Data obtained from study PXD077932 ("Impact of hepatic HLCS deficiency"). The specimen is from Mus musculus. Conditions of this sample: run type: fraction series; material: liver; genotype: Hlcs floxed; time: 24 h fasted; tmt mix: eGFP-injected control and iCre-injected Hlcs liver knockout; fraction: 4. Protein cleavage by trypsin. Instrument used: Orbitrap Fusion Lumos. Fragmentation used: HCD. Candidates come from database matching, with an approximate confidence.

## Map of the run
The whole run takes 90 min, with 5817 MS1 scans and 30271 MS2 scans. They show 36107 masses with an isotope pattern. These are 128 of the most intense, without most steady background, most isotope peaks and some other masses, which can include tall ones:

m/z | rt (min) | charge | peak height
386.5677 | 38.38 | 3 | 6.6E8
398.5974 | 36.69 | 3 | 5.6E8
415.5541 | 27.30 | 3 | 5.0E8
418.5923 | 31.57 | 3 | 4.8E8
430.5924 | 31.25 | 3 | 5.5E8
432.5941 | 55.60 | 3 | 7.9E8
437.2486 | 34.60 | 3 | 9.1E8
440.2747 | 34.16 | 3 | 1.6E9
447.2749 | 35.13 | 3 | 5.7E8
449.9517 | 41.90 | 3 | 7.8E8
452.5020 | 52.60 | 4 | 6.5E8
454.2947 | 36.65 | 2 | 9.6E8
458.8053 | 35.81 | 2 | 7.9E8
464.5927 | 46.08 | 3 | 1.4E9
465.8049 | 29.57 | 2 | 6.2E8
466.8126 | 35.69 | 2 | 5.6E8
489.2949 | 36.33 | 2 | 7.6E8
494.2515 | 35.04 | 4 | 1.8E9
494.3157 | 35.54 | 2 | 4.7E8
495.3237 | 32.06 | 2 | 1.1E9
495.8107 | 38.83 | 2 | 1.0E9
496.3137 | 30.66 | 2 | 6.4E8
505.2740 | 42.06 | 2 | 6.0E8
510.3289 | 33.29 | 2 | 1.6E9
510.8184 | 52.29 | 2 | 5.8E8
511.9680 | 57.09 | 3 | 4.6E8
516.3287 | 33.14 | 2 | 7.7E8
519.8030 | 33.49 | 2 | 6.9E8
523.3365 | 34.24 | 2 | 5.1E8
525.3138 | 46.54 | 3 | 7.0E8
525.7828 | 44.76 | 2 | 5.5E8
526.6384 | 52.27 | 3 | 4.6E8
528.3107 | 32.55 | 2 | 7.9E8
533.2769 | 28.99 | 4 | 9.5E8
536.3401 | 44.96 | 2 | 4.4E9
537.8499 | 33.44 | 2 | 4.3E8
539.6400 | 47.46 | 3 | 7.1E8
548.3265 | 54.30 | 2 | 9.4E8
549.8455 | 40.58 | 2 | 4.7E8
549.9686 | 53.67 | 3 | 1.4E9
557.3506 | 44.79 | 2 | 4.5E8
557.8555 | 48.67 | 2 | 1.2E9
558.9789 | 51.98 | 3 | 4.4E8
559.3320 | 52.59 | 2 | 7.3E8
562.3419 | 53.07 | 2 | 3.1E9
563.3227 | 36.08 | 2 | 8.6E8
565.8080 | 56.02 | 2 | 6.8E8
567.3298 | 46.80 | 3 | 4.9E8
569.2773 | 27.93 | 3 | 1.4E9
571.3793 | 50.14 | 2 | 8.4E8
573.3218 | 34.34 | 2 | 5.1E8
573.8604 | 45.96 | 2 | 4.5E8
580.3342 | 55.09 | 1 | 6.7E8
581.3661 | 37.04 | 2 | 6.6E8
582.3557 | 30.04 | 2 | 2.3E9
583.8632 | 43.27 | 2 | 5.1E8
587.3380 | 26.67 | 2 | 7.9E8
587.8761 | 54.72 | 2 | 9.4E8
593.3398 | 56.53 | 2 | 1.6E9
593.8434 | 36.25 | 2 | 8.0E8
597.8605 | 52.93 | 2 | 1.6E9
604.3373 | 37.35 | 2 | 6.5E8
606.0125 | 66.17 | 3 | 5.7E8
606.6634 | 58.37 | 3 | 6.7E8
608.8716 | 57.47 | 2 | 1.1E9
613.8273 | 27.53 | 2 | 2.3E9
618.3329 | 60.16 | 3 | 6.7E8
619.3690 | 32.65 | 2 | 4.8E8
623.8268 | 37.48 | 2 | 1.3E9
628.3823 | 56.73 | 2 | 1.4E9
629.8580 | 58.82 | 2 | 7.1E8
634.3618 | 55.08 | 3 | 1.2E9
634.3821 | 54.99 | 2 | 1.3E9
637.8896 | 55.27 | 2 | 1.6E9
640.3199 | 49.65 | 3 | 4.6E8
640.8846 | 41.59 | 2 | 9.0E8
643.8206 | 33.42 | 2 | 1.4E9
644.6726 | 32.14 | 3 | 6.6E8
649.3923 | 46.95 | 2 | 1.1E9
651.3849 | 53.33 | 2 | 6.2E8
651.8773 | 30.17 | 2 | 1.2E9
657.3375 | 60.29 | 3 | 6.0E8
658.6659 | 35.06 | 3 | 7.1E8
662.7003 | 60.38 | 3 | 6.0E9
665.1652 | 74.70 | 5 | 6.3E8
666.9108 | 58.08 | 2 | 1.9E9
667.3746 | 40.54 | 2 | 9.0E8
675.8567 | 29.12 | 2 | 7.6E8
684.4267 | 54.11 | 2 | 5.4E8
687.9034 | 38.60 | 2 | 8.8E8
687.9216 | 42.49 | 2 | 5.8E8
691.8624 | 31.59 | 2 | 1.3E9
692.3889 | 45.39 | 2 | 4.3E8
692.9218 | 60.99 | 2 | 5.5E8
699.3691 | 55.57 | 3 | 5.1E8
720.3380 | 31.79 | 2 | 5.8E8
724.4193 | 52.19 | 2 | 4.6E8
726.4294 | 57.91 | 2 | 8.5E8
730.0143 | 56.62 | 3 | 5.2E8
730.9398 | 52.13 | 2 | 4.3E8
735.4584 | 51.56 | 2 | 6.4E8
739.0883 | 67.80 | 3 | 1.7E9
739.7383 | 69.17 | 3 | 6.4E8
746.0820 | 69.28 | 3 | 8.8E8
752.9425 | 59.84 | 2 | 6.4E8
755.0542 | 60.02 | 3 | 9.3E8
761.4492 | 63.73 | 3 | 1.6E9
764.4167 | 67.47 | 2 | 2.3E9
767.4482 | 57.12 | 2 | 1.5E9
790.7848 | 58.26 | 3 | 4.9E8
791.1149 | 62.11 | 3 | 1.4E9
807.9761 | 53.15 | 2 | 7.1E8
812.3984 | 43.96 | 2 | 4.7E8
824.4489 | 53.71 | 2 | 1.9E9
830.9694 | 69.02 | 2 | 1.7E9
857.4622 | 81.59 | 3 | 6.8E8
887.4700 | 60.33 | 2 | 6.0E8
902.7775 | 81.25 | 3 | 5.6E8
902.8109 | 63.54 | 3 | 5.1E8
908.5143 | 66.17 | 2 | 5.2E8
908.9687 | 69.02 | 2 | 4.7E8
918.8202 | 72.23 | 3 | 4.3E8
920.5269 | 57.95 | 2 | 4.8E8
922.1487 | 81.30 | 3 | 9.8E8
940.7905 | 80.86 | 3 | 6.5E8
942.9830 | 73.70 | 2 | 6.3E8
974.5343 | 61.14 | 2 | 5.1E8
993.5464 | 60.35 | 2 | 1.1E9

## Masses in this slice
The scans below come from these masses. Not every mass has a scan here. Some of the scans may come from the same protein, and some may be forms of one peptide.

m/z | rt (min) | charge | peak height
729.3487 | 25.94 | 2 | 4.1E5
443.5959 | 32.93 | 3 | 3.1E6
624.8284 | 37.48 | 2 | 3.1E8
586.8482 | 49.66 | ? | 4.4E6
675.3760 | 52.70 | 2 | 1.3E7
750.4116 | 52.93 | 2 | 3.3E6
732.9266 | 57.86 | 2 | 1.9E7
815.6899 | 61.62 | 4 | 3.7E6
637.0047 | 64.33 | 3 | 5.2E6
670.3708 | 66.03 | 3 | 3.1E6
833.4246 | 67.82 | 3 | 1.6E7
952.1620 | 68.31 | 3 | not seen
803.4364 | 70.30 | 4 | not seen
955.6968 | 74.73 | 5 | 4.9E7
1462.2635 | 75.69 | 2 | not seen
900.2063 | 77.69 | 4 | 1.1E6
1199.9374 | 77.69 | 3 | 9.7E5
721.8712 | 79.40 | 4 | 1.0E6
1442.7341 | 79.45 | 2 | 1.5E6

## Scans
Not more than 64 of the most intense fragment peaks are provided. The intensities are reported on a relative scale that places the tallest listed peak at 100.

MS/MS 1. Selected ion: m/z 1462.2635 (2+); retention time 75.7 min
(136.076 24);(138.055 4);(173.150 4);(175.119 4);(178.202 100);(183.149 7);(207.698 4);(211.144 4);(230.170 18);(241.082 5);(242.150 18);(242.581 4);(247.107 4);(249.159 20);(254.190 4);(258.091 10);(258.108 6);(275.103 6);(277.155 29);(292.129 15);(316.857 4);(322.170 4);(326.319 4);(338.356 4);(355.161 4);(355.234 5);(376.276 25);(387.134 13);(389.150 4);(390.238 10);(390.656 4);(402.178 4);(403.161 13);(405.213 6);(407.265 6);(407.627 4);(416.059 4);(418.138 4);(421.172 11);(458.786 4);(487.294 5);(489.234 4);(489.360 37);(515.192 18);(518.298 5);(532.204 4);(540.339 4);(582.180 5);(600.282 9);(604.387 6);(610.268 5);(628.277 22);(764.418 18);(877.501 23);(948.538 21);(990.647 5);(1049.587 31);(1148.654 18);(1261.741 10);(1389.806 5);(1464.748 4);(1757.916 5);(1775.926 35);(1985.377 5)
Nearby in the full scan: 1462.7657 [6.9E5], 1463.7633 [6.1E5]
Peak assignments: imm. Y 136.076 | internal-PI-CO 183.149 | internal-PI 211.144 | cleaved tag 230.170 | internal-LQ 242.150 | a2+ 249.159 | internal-PC(cam) 258.091 | internal-QE 258.108 | b2+ 277.155 | internal-QY 292.129 | internal-QEP 355.161 | internal-LLQ 355.234 | y1+ 376.276 | internal-PC(cam)E 387.134 | internal-LC(cam)D 389.150 | b3+ 390.238 | internal-YQE-H2O 403.161 | internal-LQY 405.213 | internal-C(cam)EQ 418.138 | internal-YQE 421.172 | y2+ 489.360 | internal-PC(cam)EQ 515.192 | b4+ 518.298 | y3+ 604.387 | internal-PC(cam)EQL 628.277 | y4+ 764.418 | y5+ 877.501 | y6+ 948.538 | y7+ 1049.587 | y8+ 1148.654 | y9+ 1261.741 | y10+ 1389.806 | y13-H2O+ 1757.916 | y13+ 1775.926
Sequences that fit:
1) YLLQYQEPIPC(cam)EQLVTALC(cam)DIK(tmt): 0.99
Protein: Proteasome subunit alpha type-4 (Psma4, Q9R1P0)

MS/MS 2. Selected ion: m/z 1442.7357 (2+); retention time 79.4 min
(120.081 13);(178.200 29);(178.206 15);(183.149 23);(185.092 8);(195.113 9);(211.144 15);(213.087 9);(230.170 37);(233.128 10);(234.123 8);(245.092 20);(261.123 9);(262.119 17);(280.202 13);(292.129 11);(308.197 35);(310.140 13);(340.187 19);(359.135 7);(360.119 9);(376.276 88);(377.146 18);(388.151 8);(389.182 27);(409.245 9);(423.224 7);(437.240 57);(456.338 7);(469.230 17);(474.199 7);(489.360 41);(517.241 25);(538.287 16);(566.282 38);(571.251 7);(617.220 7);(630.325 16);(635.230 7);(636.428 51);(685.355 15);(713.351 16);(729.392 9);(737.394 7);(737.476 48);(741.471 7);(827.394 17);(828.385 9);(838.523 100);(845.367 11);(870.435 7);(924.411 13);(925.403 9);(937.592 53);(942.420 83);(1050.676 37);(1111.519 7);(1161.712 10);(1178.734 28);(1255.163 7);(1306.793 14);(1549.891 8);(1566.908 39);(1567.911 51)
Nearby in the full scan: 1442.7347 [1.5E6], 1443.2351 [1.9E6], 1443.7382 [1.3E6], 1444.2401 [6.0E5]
Peak assignments: imm. F 120.081 | internal-PI-CO 183.149 | internal-DP-CO 185.092 | internal-PP 195.113 | internal-PI 211.144 | internal-DP 213.087 | cleaved tag 230.170 | internal-PY-CO 233.128 | a2+ 234.123 | b2-NH3+ 245.092 | internal-PY 261.123 | b2+ 262.119 | internal-YQ 292.129 | internal-PPI 308.197 | internal-DPP 310.140 | internal-PIE 340.187 | b3-H2O+ 359.135 | b3-NH3+ 360.119 | y1+ 376.276 | b3+ 377.146 | internal-PYQ 389.182 | internal-DPPI 423.224 | internal-PPIE 437.240 | internal-PIEE 469.230 | b4+ 474.199 | y2+ 489.360 | internal-PYQQ 517.241 | internal-PPIEE 566.282 | b5+ 571.251 | internal-PYQQL 630.325 | y3+ 636.428 | internal-PPIEEF 713.351 | internal-PYQQLV 729.392 | y4+ 737.476 | y5+ 838.523 | b8-H2O+ 924.411 | b8-NH3+ 925.403 | y6+ 937.592 | b8+ 942.420 | y7+ 1050.676 | y8-NH3+ 1161.712 | y8+ 1178.734 | y9+ 1306.793 | y11-NH3+ 1549.891 | y11+ 1566.908 | y11+ iso1 1567.911
Sequences that fit:
1) NFDPPIEEFNDPYQQLVTTFIK(tmt): 0.99
Protein: Prenylcysteine oxidase 1 (Pcyox1, Q9CQF9)

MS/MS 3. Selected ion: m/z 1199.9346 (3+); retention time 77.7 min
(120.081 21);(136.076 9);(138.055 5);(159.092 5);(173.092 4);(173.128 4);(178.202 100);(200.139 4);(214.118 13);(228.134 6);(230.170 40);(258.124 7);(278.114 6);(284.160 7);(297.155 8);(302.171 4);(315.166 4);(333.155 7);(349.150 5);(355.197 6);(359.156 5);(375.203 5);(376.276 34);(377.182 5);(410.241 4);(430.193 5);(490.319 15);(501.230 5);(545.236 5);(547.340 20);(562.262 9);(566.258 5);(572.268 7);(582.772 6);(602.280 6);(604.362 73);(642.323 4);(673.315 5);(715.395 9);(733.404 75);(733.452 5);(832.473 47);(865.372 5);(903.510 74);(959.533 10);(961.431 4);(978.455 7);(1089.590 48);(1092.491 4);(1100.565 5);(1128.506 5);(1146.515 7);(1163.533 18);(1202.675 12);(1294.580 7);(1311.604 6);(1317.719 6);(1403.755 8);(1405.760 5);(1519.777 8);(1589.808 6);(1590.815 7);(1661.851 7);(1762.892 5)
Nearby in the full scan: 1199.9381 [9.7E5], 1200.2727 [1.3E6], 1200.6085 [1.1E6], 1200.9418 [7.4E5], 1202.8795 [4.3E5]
Peak assignments: imm. F 120.081 | imm. Y 136.076 | imm. W 159.092 | internal-TA 173.092 | internal-IN-CO 200.139 | b2+ 214.118 | internal-IN 228.134 | cleaved tag 230.170 | internal-WA 258.124 | internal-NY 278.114 | internal-SLT-H2O 284.160 | internal-SNL-H2O 297.155 | internal-SLT 302.171 | internal-SNL 315.166 | internal-NAF 333.155 | internal-YGQ 349.150 | internal-TAAD 359.156 | internal-AFVG 375.203 | y1+ 376.276 | b3+ 377.182 | internal-DSNL 430.193 | y2+ 490.319 | b5-NH3+ 545.236 | y3+ 547.340 | b5+ 562.262 | y4+ 604.362 | y5-H2O+ 715.395 | y5+ 733.404 | y6+ 832.473 | b8+ 865.372 | y7+ 903.510 | b9-NH3+ 961.431 | b9+ 978.455 | y8+ 1089.590 | b10+ 1092.491 | b11-NH3+ 1146.515 | b11+ 1163.533 | y9+ 1202.675 | y11+ 1403.755 | y13+ 1589.808 | y13+ iso1 1590.815
Sequences that fit:
1) VNYGQSTDINAFVGAVSLTAADSNLWAVEGGNK(tmt): 0.99
Protein: Prenylcysteine oxidase 1 (Pcyox1, Q9CQF9)

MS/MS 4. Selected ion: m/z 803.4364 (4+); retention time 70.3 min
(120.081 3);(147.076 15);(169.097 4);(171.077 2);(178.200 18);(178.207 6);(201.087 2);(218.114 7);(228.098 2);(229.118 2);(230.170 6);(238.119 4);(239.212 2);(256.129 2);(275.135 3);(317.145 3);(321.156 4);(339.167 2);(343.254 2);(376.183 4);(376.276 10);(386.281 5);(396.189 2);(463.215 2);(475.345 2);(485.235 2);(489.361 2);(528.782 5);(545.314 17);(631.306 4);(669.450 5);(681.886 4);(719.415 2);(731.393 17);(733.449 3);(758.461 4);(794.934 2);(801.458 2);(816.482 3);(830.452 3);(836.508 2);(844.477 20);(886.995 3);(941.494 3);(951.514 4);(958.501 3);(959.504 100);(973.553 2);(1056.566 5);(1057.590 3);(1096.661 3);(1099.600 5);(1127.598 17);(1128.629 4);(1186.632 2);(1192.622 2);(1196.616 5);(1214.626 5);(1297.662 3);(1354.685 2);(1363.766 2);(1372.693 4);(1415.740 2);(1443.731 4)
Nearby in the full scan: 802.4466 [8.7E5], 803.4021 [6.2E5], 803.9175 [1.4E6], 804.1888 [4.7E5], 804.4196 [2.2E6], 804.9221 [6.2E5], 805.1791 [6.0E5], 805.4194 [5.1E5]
Peak assignments: imm. F 120.081 | cleaved tag 230.170 | y1+ 376.276 | y4-CH4SO+ 669.450 | b10++ 681.886 | y4+ 733.449 | b12++ 794.934 | y5-H2O+ 816.482 | b13++ 830.452 | b6+ 836.508 | b14++ 886.995 | b15++ 951.514 | b8+ 1096.661 | y8+ 1196.616
Sequences that fit:
1) (tmt)-EPIPAVLFHEPEAIELC(cam)TTTPLM(ox)K(tmt): 0.90
Protein: PTB-containing, cubilin and LRP1-interacting protein (Pid1, Q3UBG2)

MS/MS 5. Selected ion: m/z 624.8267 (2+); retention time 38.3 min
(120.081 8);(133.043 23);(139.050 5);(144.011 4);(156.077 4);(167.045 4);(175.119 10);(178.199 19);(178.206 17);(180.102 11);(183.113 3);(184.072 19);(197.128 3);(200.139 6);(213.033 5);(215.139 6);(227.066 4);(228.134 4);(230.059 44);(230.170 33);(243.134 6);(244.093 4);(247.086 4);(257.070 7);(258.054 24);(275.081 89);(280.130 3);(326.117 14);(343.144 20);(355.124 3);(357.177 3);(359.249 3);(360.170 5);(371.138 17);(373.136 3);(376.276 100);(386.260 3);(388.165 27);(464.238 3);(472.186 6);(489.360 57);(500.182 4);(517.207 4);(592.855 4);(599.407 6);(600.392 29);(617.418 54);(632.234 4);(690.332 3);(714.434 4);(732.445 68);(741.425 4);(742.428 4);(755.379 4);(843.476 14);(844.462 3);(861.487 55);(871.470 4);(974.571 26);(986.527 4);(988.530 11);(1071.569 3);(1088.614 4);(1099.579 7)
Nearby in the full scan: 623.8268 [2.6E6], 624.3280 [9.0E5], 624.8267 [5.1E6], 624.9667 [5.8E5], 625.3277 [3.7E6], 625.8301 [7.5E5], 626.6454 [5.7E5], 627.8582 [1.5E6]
Peak assignments: a1+ 133.043 | internal-NL-CO 200.139 | internal-LE-CO 215.139 | internal-NL 228.134 | cleaved tag 230.170 | internal-LE 243.134 | internal-DQ 244.093 | a2+ 247.086 | b2-H2O+ 257.070 | b2-NH3+ 258.054 | b2+ 275.081 | internal-EDQ-H2O 355.124 | internal-NLE 357.177 | y1-NH3+ 359.249 | a3+ 360.170 | b3-NH3+ 371.138 | internal-EDQ 373.136 | y1+ 376.276 | b3+ 388.165 | y2+ 489.360 | b4-NH3+ 500.182 | b4+ 517.207 | y3-H2O+ 599.407 | y3-NH3+ 600.392 | y3+ 617.418 | b5+ 632.234 | y4-H2O+ 714.434 | y4+ 732.445 | y5-H2O+ 843.476 | y5-NH3+ 844.462 | y5+ 861.487 | y6+ 974.571 | y7+ 1088.614
Sequences that fit:
1) C(cam)NLEDQIK(tmt): 0.99
Protein: Transport and Golgi organization protein 1 homolog (Mia3, Q8BI84)

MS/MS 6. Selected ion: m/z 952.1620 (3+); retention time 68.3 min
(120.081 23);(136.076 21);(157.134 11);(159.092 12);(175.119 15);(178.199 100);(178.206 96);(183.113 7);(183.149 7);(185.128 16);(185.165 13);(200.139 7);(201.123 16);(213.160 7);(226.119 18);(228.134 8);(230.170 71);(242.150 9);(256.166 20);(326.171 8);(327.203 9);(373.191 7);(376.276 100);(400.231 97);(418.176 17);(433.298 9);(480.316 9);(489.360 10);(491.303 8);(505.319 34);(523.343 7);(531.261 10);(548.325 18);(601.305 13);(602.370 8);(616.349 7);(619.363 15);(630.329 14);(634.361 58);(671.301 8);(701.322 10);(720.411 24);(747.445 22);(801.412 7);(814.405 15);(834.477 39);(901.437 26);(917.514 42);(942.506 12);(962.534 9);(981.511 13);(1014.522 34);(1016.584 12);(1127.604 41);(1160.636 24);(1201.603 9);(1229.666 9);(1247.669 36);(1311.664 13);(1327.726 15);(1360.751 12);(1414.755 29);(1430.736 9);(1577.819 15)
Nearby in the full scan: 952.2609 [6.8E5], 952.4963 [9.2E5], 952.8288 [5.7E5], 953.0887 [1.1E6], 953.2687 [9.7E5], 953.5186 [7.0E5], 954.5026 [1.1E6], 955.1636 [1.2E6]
Peak assignments: a2+ 185.165 | b2+ 213.160 | cleaved tag 230.170 | b3+ 373.191 | y1+ 376.276 | internal-C(cam)SGL 418.176 | y2+ 505.319 | y3-H2O+ 616.349 | b6+ 630.329 | y3+ 634.361 | y4+ 747.445 | y5+ 834.477 | y6-CH4SO+ 917.514 | b9+ 942.506 | y6+ 981.511 | y7-CH4SO+ 1016.584 | y9-CH4SO+ 1160.636 | y10-CH4SO+ 1247.669 | y10+ 1311.664 | y11-CH4SO+ 1360.751 | b14+ 1430.736
Sequences that fit:
1) IVC(cam)SGLLQASSSNLISGSVM(ox)SIEEK(tmt): 0.99
Protein: Prenylcysteine oxidase 1 (Pcyox1, Q9CQF9)

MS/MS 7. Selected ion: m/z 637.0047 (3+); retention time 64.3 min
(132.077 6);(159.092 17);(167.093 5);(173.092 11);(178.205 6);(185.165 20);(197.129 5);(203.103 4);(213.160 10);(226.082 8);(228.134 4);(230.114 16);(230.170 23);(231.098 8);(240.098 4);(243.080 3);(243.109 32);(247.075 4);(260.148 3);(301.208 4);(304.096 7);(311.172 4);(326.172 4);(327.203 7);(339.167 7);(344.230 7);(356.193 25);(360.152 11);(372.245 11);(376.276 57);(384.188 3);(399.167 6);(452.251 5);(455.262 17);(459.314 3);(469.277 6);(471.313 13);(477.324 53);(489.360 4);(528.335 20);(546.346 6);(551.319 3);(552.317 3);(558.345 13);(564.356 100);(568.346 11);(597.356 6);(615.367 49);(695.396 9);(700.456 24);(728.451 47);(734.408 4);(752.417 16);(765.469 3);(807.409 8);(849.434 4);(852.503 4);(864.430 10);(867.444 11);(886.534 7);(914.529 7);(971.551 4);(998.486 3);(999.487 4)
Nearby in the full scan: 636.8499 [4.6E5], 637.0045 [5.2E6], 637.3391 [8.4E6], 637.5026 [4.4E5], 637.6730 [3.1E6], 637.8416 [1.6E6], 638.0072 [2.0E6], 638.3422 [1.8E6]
Peak assignments: no assignments
Sequences that fit: no reliable match

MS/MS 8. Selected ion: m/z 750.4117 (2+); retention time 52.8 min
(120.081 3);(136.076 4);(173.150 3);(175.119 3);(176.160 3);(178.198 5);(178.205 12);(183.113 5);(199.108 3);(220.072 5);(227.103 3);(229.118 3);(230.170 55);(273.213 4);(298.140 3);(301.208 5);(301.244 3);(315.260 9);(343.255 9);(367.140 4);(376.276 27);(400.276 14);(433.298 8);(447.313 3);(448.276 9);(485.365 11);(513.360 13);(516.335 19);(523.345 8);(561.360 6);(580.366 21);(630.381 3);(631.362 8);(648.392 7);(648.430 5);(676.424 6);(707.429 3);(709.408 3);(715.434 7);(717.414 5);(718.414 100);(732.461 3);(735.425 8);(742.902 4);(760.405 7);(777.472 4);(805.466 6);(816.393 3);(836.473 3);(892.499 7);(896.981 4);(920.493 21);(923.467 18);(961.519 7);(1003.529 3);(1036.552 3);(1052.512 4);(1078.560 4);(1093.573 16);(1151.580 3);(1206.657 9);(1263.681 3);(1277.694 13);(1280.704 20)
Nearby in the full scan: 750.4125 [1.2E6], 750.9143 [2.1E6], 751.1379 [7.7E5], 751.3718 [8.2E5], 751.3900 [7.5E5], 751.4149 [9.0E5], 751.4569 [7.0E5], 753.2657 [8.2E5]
Peak assignments: imm. Y 136.076 | cleaved tag 230.170 | a1+ 315.260 | b1+ 343.255 | y1+ 376.276 | b2+ 400.276 | y2+ 433.298 | a3+ 485.365 | b3+ 513.360 | y3-CH4SO+ 516.335 | y4-CH4SO+ 631.362 | a4+ 648.430 | b4+ 676.424 | precursor-CH4SO++ 718.414 | y5-CH4SO+ 760.405 | a5+ 777.472 | b5+ 805.466 | a6+ 892.499 | b6+ 920.493 | y6-CH4SO+ 923.467 | b7-CH4SO+ 1003.529 | y7-CH4SO+ 1036.552 | y8-CH4SO+ 1093.573
Sequences that fit:
1) (tmt)-LGIYEDM(ox)GK(tmt): 0.99
Protein: Alpha-N-acetylgalactosaminidase (Naga, Q9QWR8)

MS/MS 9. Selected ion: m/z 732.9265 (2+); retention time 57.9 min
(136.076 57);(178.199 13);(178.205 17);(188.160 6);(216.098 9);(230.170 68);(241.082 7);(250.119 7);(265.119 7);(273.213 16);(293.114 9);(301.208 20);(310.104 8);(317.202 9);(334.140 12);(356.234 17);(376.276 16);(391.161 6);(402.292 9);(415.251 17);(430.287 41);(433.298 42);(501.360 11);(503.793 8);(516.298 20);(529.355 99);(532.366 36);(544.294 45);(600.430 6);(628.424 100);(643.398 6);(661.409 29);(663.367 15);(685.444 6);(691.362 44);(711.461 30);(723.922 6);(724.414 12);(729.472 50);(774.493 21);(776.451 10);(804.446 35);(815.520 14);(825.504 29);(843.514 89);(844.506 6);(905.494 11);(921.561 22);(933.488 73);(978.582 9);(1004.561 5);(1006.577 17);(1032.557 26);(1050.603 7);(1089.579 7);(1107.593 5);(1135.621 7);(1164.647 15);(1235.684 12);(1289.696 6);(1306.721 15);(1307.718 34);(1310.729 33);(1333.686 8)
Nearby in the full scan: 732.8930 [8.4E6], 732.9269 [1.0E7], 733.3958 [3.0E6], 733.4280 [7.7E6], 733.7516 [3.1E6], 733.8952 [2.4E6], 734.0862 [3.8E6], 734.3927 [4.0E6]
Peak assignments: cleaved tag 230.170 | a1+ 273.213 | b1+ 301.208 | y1+ 376.276 | internal-NEF 391.161 | b2+ 415.251 | y2+ 433.298 | a3+ 516.298 | y3+ 532.366 | b3+ 544.294 | y4-H2O+ 643.398 | y4+ 661.409 | a4+ 663.367 | b4+ 691.362 | precursor-H2O++ 723.922 | precursor-NH3++ 724.414 | y5+ 774.493 | a5+ 776.451 | b5+ 804.446 | a6+ 905.494 | y6+ 921.561 | b6+ 933.488 | a7+ 1004.561 | b7+ 1032.557 | y7+ 1050.603 | b8+ 1089.579 | y8+ 1164.647
Sequences that fit:
1) (tmt)-ANEFLEVGK(tmt): 0.99
Protein: Eukaryotic translation initiation factor 3 subunit A (Eif3a, P23116)

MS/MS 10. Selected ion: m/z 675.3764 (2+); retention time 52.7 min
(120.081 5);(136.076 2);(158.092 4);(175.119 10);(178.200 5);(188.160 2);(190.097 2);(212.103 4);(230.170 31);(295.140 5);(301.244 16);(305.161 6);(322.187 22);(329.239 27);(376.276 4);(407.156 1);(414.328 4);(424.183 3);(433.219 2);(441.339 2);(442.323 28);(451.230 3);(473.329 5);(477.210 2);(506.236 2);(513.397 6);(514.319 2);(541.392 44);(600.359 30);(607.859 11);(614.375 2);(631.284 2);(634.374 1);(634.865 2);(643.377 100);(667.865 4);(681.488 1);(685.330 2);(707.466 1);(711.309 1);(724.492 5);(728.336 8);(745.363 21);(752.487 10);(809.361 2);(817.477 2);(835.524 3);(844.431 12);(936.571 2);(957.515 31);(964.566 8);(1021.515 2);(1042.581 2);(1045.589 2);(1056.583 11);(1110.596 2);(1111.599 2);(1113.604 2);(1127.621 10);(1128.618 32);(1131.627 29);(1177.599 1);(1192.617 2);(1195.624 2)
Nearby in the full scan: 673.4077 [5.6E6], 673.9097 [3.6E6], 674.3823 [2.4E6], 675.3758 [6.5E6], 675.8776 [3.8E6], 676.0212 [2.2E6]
Peak assignments: imm. F 120.081 | y1-NH3+ 158.092 | y1+ 175.119 | cleaved tag 230.170 | a1+ 301.244 | y2-NH3+ 305.161 | y2+ 322.187 | b1+ 329.239 | a2+ 414.328 | y3-H2O+ 433.219 | b2+ 442.323 | y3+ 451.230 | a3+ 513.397 | b3+ 541.392 | precursor-CH4SO++ 643.377 | a5+ 724.492 | y6-CH4SO+ 745.363 | b5+ 752.487 | y6+ 809.361 | b6-CH4SO+ 835.524 | y7-CH4SO+ 844.431 | y8-CH4SO+ 957.515 | b7-CH4SO+ 964.566 | y8+ 1021.515
Sequences that fit:
1) (tmt)-VIVPNM(ox)EFR: 0.99
Protein: Exportin-2 (Cse1l, Q9ERK4)

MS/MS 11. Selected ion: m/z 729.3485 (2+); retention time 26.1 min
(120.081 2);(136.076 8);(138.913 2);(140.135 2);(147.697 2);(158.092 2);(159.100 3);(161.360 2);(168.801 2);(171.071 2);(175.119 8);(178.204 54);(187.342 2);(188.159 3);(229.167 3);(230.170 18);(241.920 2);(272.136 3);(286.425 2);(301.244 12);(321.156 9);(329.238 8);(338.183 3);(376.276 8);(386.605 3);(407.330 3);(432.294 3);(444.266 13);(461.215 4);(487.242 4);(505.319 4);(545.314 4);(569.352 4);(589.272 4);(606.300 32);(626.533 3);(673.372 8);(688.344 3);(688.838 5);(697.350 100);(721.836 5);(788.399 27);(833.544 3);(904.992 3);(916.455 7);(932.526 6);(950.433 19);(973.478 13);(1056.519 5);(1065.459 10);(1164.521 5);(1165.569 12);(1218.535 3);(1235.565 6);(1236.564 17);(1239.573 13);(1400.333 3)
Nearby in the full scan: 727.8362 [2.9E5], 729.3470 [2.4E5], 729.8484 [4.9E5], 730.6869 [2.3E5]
Peak assignments: imm. Y 136.076 | y1-NH3+ 158.092 | y1+ 175.119 | cleaved tag 230.170 | a1+ 301.244 | y2-NH3+ 321.156 | b1+ 329.238 | y2+ 338.183 | b2+ 444.266 | b3+ 545.314 | y5-CH4SO+ 606.300 | b4+ 673.372 | precursor-CH4SO++ 697.350 | b5+ 788.399 | b6+ 916.455 | y8-CH4SO+ 950.433 | b7+ 973.478 | b8-CH4SO+ 1056.519 | y9-CH4SO+ 1065.459
Sequences that fit:
1) (tmt)-VDTQDQGM(ox)YR: 0.99
Protein: Brefeldin A-inhibited guanine nucleotide-exchange protein 1 (Arfgef1, G3X9K3)

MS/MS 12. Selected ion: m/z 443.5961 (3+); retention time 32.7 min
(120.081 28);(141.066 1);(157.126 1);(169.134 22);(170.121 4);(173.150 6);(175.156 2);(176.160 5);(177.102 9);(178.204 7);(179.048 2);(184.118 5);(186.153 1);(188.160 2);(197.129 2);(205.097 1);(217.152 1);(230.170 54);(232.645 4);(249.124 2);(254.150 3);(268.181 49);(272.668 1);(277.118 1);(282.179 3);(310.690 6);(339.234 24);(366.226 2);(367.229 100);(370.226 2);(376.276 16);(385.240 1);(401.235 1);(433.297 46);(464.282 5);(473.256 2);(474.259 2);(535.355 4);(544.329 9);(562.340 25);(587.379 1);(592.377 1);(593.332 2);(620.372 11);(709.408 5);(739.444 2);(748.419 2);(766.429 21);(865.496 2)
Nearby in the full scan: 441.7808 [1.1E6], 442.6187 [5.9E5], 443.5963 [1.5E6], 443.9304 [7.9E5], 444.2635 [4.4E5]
Peak assignments: imm. F 120.081 | internal-PV-CO 169.134 | internal-GF-CO 177.102 | b1++ 184.118 | internal-PV 197.129 | internal-GF 205.097 | y2++ 217.152 | cleaved tag 230.170 | b2++ 232.645 | internal-FE-CO 249.124 | internal-PVG 254.150 | y3-H2O++ 272.668 | internal-FE 277.118 | b3++ 282.179 | b4++ 310.690 | a1+ 339.234 | b1+ 367.229 | y1+ 376.276 | y2+ 433.297 | b2+ 464.282 | a3+ 535.355 | y3-H2O+ 544.329 | y3+ 562.340 | a4+ 592.377 | b4+ 620.372 | y4+ 709.408 | y5-H2O+ 748.419 | y5+ 766.429 | y6+ 865.496
Sequences that fit:
1) (tmt)-HPVGFEGK(tmt): 0.99
Protein: Dimethylaniline monooxygenase [N-oxide-forming] 2 (Fmo2, Q8K2I3)

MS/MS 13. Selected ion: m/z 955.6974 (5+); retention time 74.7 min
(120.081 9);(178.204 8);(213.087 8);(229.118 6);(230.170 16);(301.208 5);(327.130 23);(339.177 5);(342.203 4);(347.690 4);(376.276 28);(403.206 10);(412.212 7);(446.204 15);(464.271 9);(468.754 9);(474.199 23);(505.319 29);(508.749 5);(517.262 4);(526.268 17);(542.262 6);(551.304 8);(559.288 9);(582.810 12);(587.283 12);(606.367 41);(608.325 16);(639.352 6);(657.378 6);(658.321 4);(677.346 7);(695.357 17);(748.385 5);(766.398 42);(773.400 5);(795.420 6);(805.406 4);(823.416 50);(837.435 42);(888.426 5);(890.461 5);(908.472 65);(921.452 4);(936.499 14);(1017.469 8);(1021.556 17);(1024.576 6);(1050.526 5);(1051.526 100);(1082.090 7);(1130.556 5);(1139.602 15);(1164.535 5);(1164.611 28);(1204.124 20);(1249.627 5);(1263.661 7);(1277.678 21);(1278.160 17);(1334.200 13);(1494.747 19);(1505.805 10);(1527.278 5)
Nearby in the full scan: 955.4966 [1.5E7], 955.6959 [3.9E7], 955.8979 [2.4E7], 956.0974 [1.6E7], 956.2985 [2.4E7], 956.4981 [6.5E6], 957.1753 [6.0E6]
Peak assignments: imm. F 120.081 | internal-PD 213.087 | internal-ID 229.118 | cleaved tag 230.170 | b1+ 301.208 | internal-PDN 327.130 | internal-IDI 342.203 | y1+ 376.276 | b2+ 464.271 | internal-PDNF 474.199 | y2+ 505.319 | b3+ 551.304 | internal-PDNFI 587.283 | y3+ 606.367 | b4+ 608.325 | internal-PDNFIA 658.321 | b5-H2O+ 677.346 | b5+ 695.357 | y4-H2O+ 748.385 | y4+ 766.398 | y12-H2O++ 795.420 | b6-H2O+ 805.406 | b6+ 823.416 | y5+ 837.435 | y6-H2O+ 890.461 | y6+ 908.472 | b7+ 936.499 | y7+ 1021.556 | b15++ 1024.576 | b8+ 1051.526 | b16++ 1082.090 | b17++ 1139.602 | b9+ 1164.611 | b18++ 1204.124 | b20++ 1334.200 | y11+ 1494.747 | b12+ 1505.805 | b24++ 1527.278
Sequences that fit:
1) (tmt)-AYSGSQIDILIDQGK(tmt)DDEFLSNGQLLPDNFIAAC(cam)TEK(tmt) picked at isotope +1: 0.98
Protein: S-formylglutathione hydrolase (Esd, Q9R0P3)

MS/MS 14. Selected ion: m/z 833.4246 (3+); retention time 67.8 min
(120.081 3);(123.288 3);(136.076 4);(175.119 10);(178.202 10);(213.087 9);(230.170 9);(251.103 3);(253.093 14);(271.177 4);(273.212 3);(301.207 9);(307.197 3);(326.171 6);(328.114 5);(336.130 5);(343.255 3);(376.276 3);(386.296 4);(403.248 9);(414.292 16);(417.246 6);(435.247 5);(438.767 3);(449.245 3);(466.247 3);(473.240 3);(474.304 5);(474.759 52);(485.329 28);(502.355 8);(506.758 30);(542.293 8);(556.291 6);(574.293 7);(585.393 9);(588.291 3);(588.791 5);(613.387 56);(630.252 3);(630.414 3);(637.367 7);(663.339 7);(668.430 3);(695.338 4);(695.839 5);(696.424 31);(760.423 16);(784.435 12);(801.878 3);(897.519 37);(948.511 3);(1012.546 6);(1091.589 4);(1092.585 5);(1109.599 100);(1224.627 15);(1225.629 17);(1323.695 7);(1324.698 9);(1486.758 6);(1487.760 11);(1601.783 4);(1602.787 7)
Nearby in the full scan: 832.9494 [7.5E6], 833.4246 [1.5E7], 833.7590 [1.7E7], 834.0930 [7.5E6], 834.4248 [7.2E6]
Peak assignments: imm. F 120.081 | imm. Y 136.076 | y1+ 175.119 | internal-DP 213.087 | cleaved tag 230.170 | internal-YS 251.103 | internal-HD 253.093 | y2-NH3+ 271.177 | a1+ 273.212 | b1+ 301.207 | internal-PDI 326.171 | internal-DPD 328.114 | a2+ 386.296 | b2+ 414.292 | b6++ 449.245 | internal-PDIF 473.240 | y4+ 474.304 | b3+ 485.329 | b7++ 506.758 | a4+ 585.393 | b8++ 588.291 | b4+ 613.387 | y5+ 637.367 | b10++ 695.338 | b10++ iso1 695.839 | b5-CH4SO+ 696.424 | b5+ 760.423 | y6+ 784.435 | y7+ 897.519 | b7-CH4SO+ 948.511 | y8+ 1012.546 | y9-H2O+ 1091.589 | y9-H2O+ iso1 1092.585 | y9+ 1109.599 | y10+ 1224.627 | y10+ iso1 1225.629 | y11+ 1323.695 | y11+ iso1 1324.698 | y12+ 1486.758 | y12+ iso1 1487.760 | y13+ 1601.783 | y13+ iso1 1602.787
Sequences that fit:
1) (tmt)-ALAQM(ox)HDYVDPDIFYSVIR: 0.99
Protein: Indoleamine 2,3-dioxygenase 2 (Ido2, Q8R0V5)

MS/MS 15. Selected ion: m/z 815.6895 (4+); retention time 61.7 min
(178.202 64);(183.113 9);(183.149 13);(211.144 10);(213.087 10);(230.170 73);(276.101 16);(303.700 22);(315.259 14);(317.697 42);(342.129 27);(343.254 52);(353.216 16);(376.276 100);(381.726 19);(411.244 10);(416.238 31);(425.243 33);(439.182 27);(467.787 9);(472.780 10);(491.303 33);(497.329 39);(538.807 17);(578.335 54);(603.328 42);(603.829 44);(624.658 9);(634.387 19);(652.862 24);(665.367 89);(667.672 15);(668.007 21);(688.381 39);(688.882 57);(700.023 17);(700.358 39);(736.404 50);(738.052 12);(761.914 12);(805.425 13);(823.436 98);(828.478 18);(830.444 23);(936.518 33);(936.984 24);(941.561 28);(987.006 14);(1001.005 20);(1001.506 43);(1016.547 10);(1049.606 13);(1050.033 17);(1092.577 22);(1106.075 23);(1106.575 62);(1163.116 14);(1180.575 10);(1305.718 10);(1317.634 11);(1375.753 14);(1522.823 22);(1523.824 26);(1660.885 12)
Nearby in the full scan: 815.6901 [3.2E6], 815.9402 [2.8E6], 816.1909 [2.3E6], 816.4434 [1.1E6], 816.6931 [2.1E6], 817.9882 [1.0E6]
Peak assignments: internal-PI-CO 183.149 | internal-PI 211.144 | internal-PD 213.087 | cleaved tag 230.170 | a1+ 315.259 | b4++ 317.697 | internal-PDE 342.129 | b1+ 343.254 | b5++ 353.216 | y1+ 376.276 | b6++ 381.726 | b7-H2O++ 416.238 | b7++ 425.243 | internal-PDEP 439.182 | b8-H2O++ 472.780 | y2+ 491.303 | b3+ 497.329 | b9++ 538.807 | y3+ 578.335 | b10++ 603.328 | b10++ iso1 603.829 | b16+++ 624.658 | b4+ 634.387 | b11++ 652.862 | y4+ 665.367 | b17+++ 667.672 | b17+++ iso1 668.007 | b12++ 688.381 | b12++ iso1 688.882 | b18+++ 700.023 | b18+++ iso1 700.358 | y5+ 736.404 | b13++ 761.914 | y6-H2O+ 805.425 | y6+ 823.436 | b14++ 830.444 | y7+ 936.518 | b17++ 1001.005 | b17++ iso1 1001.506 | y8+ 1049.606 | y18++ 1092.577 | b19++ 1106.075 | b12+ 1375.753 | b13+ 1522.823 | b13+ iso1 1523.824
Sequences that fit:
1) (tmt)-LPGHAGSINEVAFHPDEPIILSASSDK(tmt): 0.99
Protein: U5 small nuclear ribonucleoprotein 40 kDa protein (Snrnp40, Q6PE01)

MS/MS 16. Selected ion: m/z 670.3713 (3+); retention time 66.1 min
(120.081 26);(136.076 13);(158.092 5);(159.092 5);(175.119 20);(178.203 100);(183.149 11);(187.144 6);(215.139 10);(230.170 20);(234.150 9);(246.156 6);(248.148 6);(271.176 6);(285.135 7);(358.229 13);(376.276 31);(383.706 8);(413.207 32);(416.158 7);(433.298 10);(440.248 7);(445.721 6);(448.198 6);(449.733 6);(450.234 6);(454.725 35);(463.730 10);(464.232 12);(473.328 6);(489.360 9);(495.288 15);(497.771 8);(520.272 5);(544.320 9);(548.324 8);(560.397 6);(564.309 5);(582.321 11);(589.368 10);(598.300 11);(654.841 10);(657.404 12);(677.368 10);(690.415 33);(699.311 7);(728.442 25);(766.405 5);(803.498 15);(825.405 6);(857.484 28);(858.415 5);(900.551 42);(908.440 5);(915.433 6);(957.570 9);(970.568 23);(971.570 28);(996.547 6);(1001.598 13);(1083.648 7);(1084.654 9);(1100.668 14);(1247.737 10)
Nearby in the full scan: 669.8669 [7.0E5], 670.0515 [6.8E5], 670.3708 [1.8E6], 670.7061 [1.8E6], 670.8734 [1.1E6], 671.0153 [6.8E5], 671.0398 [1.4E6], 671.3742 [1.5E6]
Peak assignments: y1-NH3+ 158.092 | y1+ 175.119 | cleaved tag 230.170 | b2++ 248.148 | y2-NH3+ 271.176 | b1+ 358.229 | b5++ 413.207 | b6-H2O++ 454.725 | b6++ 463.730 | b2+ 495.288 | b7++ 520.272 | y4+ 544.320 | b3-H2O+ 564.309 | b3+ 582.321 | y5+ 657.404 | y6+ 728.442 | b5+ 825.405 | y7+ 857.484 | b6-H2O+ 908.440 | y8+ 970.568 | y8+ iso1 971.570 | y9+ 1083.648 | y9+ iso1 1084.654
Sequences that fit:
1) (tmt)-QHSQDTLLEALQQLR: 0.99
Protein: Indoleamine 2,3-dioxygenase 2 (Ido2, Q8R0V5)

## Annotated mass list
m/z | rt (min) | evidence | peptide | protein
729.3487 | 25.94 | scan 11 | (tmt)-VDTQDQGM(ox)YR | Arfgef1
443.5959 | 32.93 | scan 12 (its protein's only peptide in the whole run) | (tmt)-HPVGFEGK(tmt) | Fmo2 (rests on one peptide)
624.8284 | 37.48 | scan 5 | C(cam)NLEDQIK(tmt) | Mia3
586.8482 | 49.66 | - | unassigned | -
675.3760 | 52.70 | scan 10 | (tmt)-VIVPNM(ox)EFR | Cse1l
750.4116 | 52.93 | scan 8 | (tmt)-LGIYEDM(ox)GK(tmt) | Naga
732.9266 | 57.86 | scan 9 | (tmt)-ANEFLEVGK(tmt) | Eif3a
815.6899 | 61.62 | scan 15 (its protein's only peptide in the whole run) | (tmt)-LPGHAGSINEVAFHPDEPIILSASSDK(tmt) | Snrnp40 (rests on one peptide)
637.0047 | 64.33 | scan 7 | unassigned | -
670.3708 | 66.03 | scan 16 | (tmt)-QHSQDTLLEALQQLR | Ido2
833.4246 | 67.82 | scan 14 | (tmt)-ALAQM(ox)HDYVDPDIFYSVIR | Ido2
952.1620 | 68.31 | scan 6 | IVC(cam)SGLLQASSSNLISGSVM(ox)SIEEK(tmt) | Pcyox1
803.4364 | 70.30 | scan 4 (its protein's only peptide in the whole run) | (tmt)-EPIPAVLFHEPEAIELC(cam)TTTPLM(ox)K(tmt) | Pid1 (rests on one peptide)
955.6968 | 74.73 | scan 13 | (tmt)-AYSGSQIDILIDQGK(tmt)DDEFLSNGQLLPDNFIAAC(cam)TEK(tmt) picked at isotope +1 | Esd
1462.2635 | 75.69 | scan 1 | YLLQYQEPIPC(cam)EQLVTALC(cam)DIK(tmt) | Psma4
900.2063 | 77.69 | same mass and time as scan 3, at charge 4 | VNYGQSTDINAFVGAVSLTAADSNLWAVEGGNK(tmt) | Pcyox1
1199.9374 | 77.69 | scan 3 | VNYGQSTDINAFVGAVSLTAADSNLWAVEGGNK(tmt) | Pcyox1
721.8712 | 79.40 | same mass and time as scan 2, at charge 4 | NFDPPIEEFNDPYQQLVTTFIK(tmt) | Pcyox1
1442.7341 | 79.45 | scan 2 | NFDPPIEEFNDPYQQLVTTFIK(tmt) | Pcyox1

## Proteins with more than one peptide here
- Scans 2, 3 and 6: 3 peptides of Prenylcysteine oxidase 1 (Pcyox1, Q9CQF9). These scans cover residues 223-280 and 328-349 of its 505 residues.
- Scans 14 and 16: 2 peptides of Indoleamine 2,3-dioxygenase 2 (Ido2, Q8R0V5). These scans cover residues 194-208 and 217-235 of its 405 residues.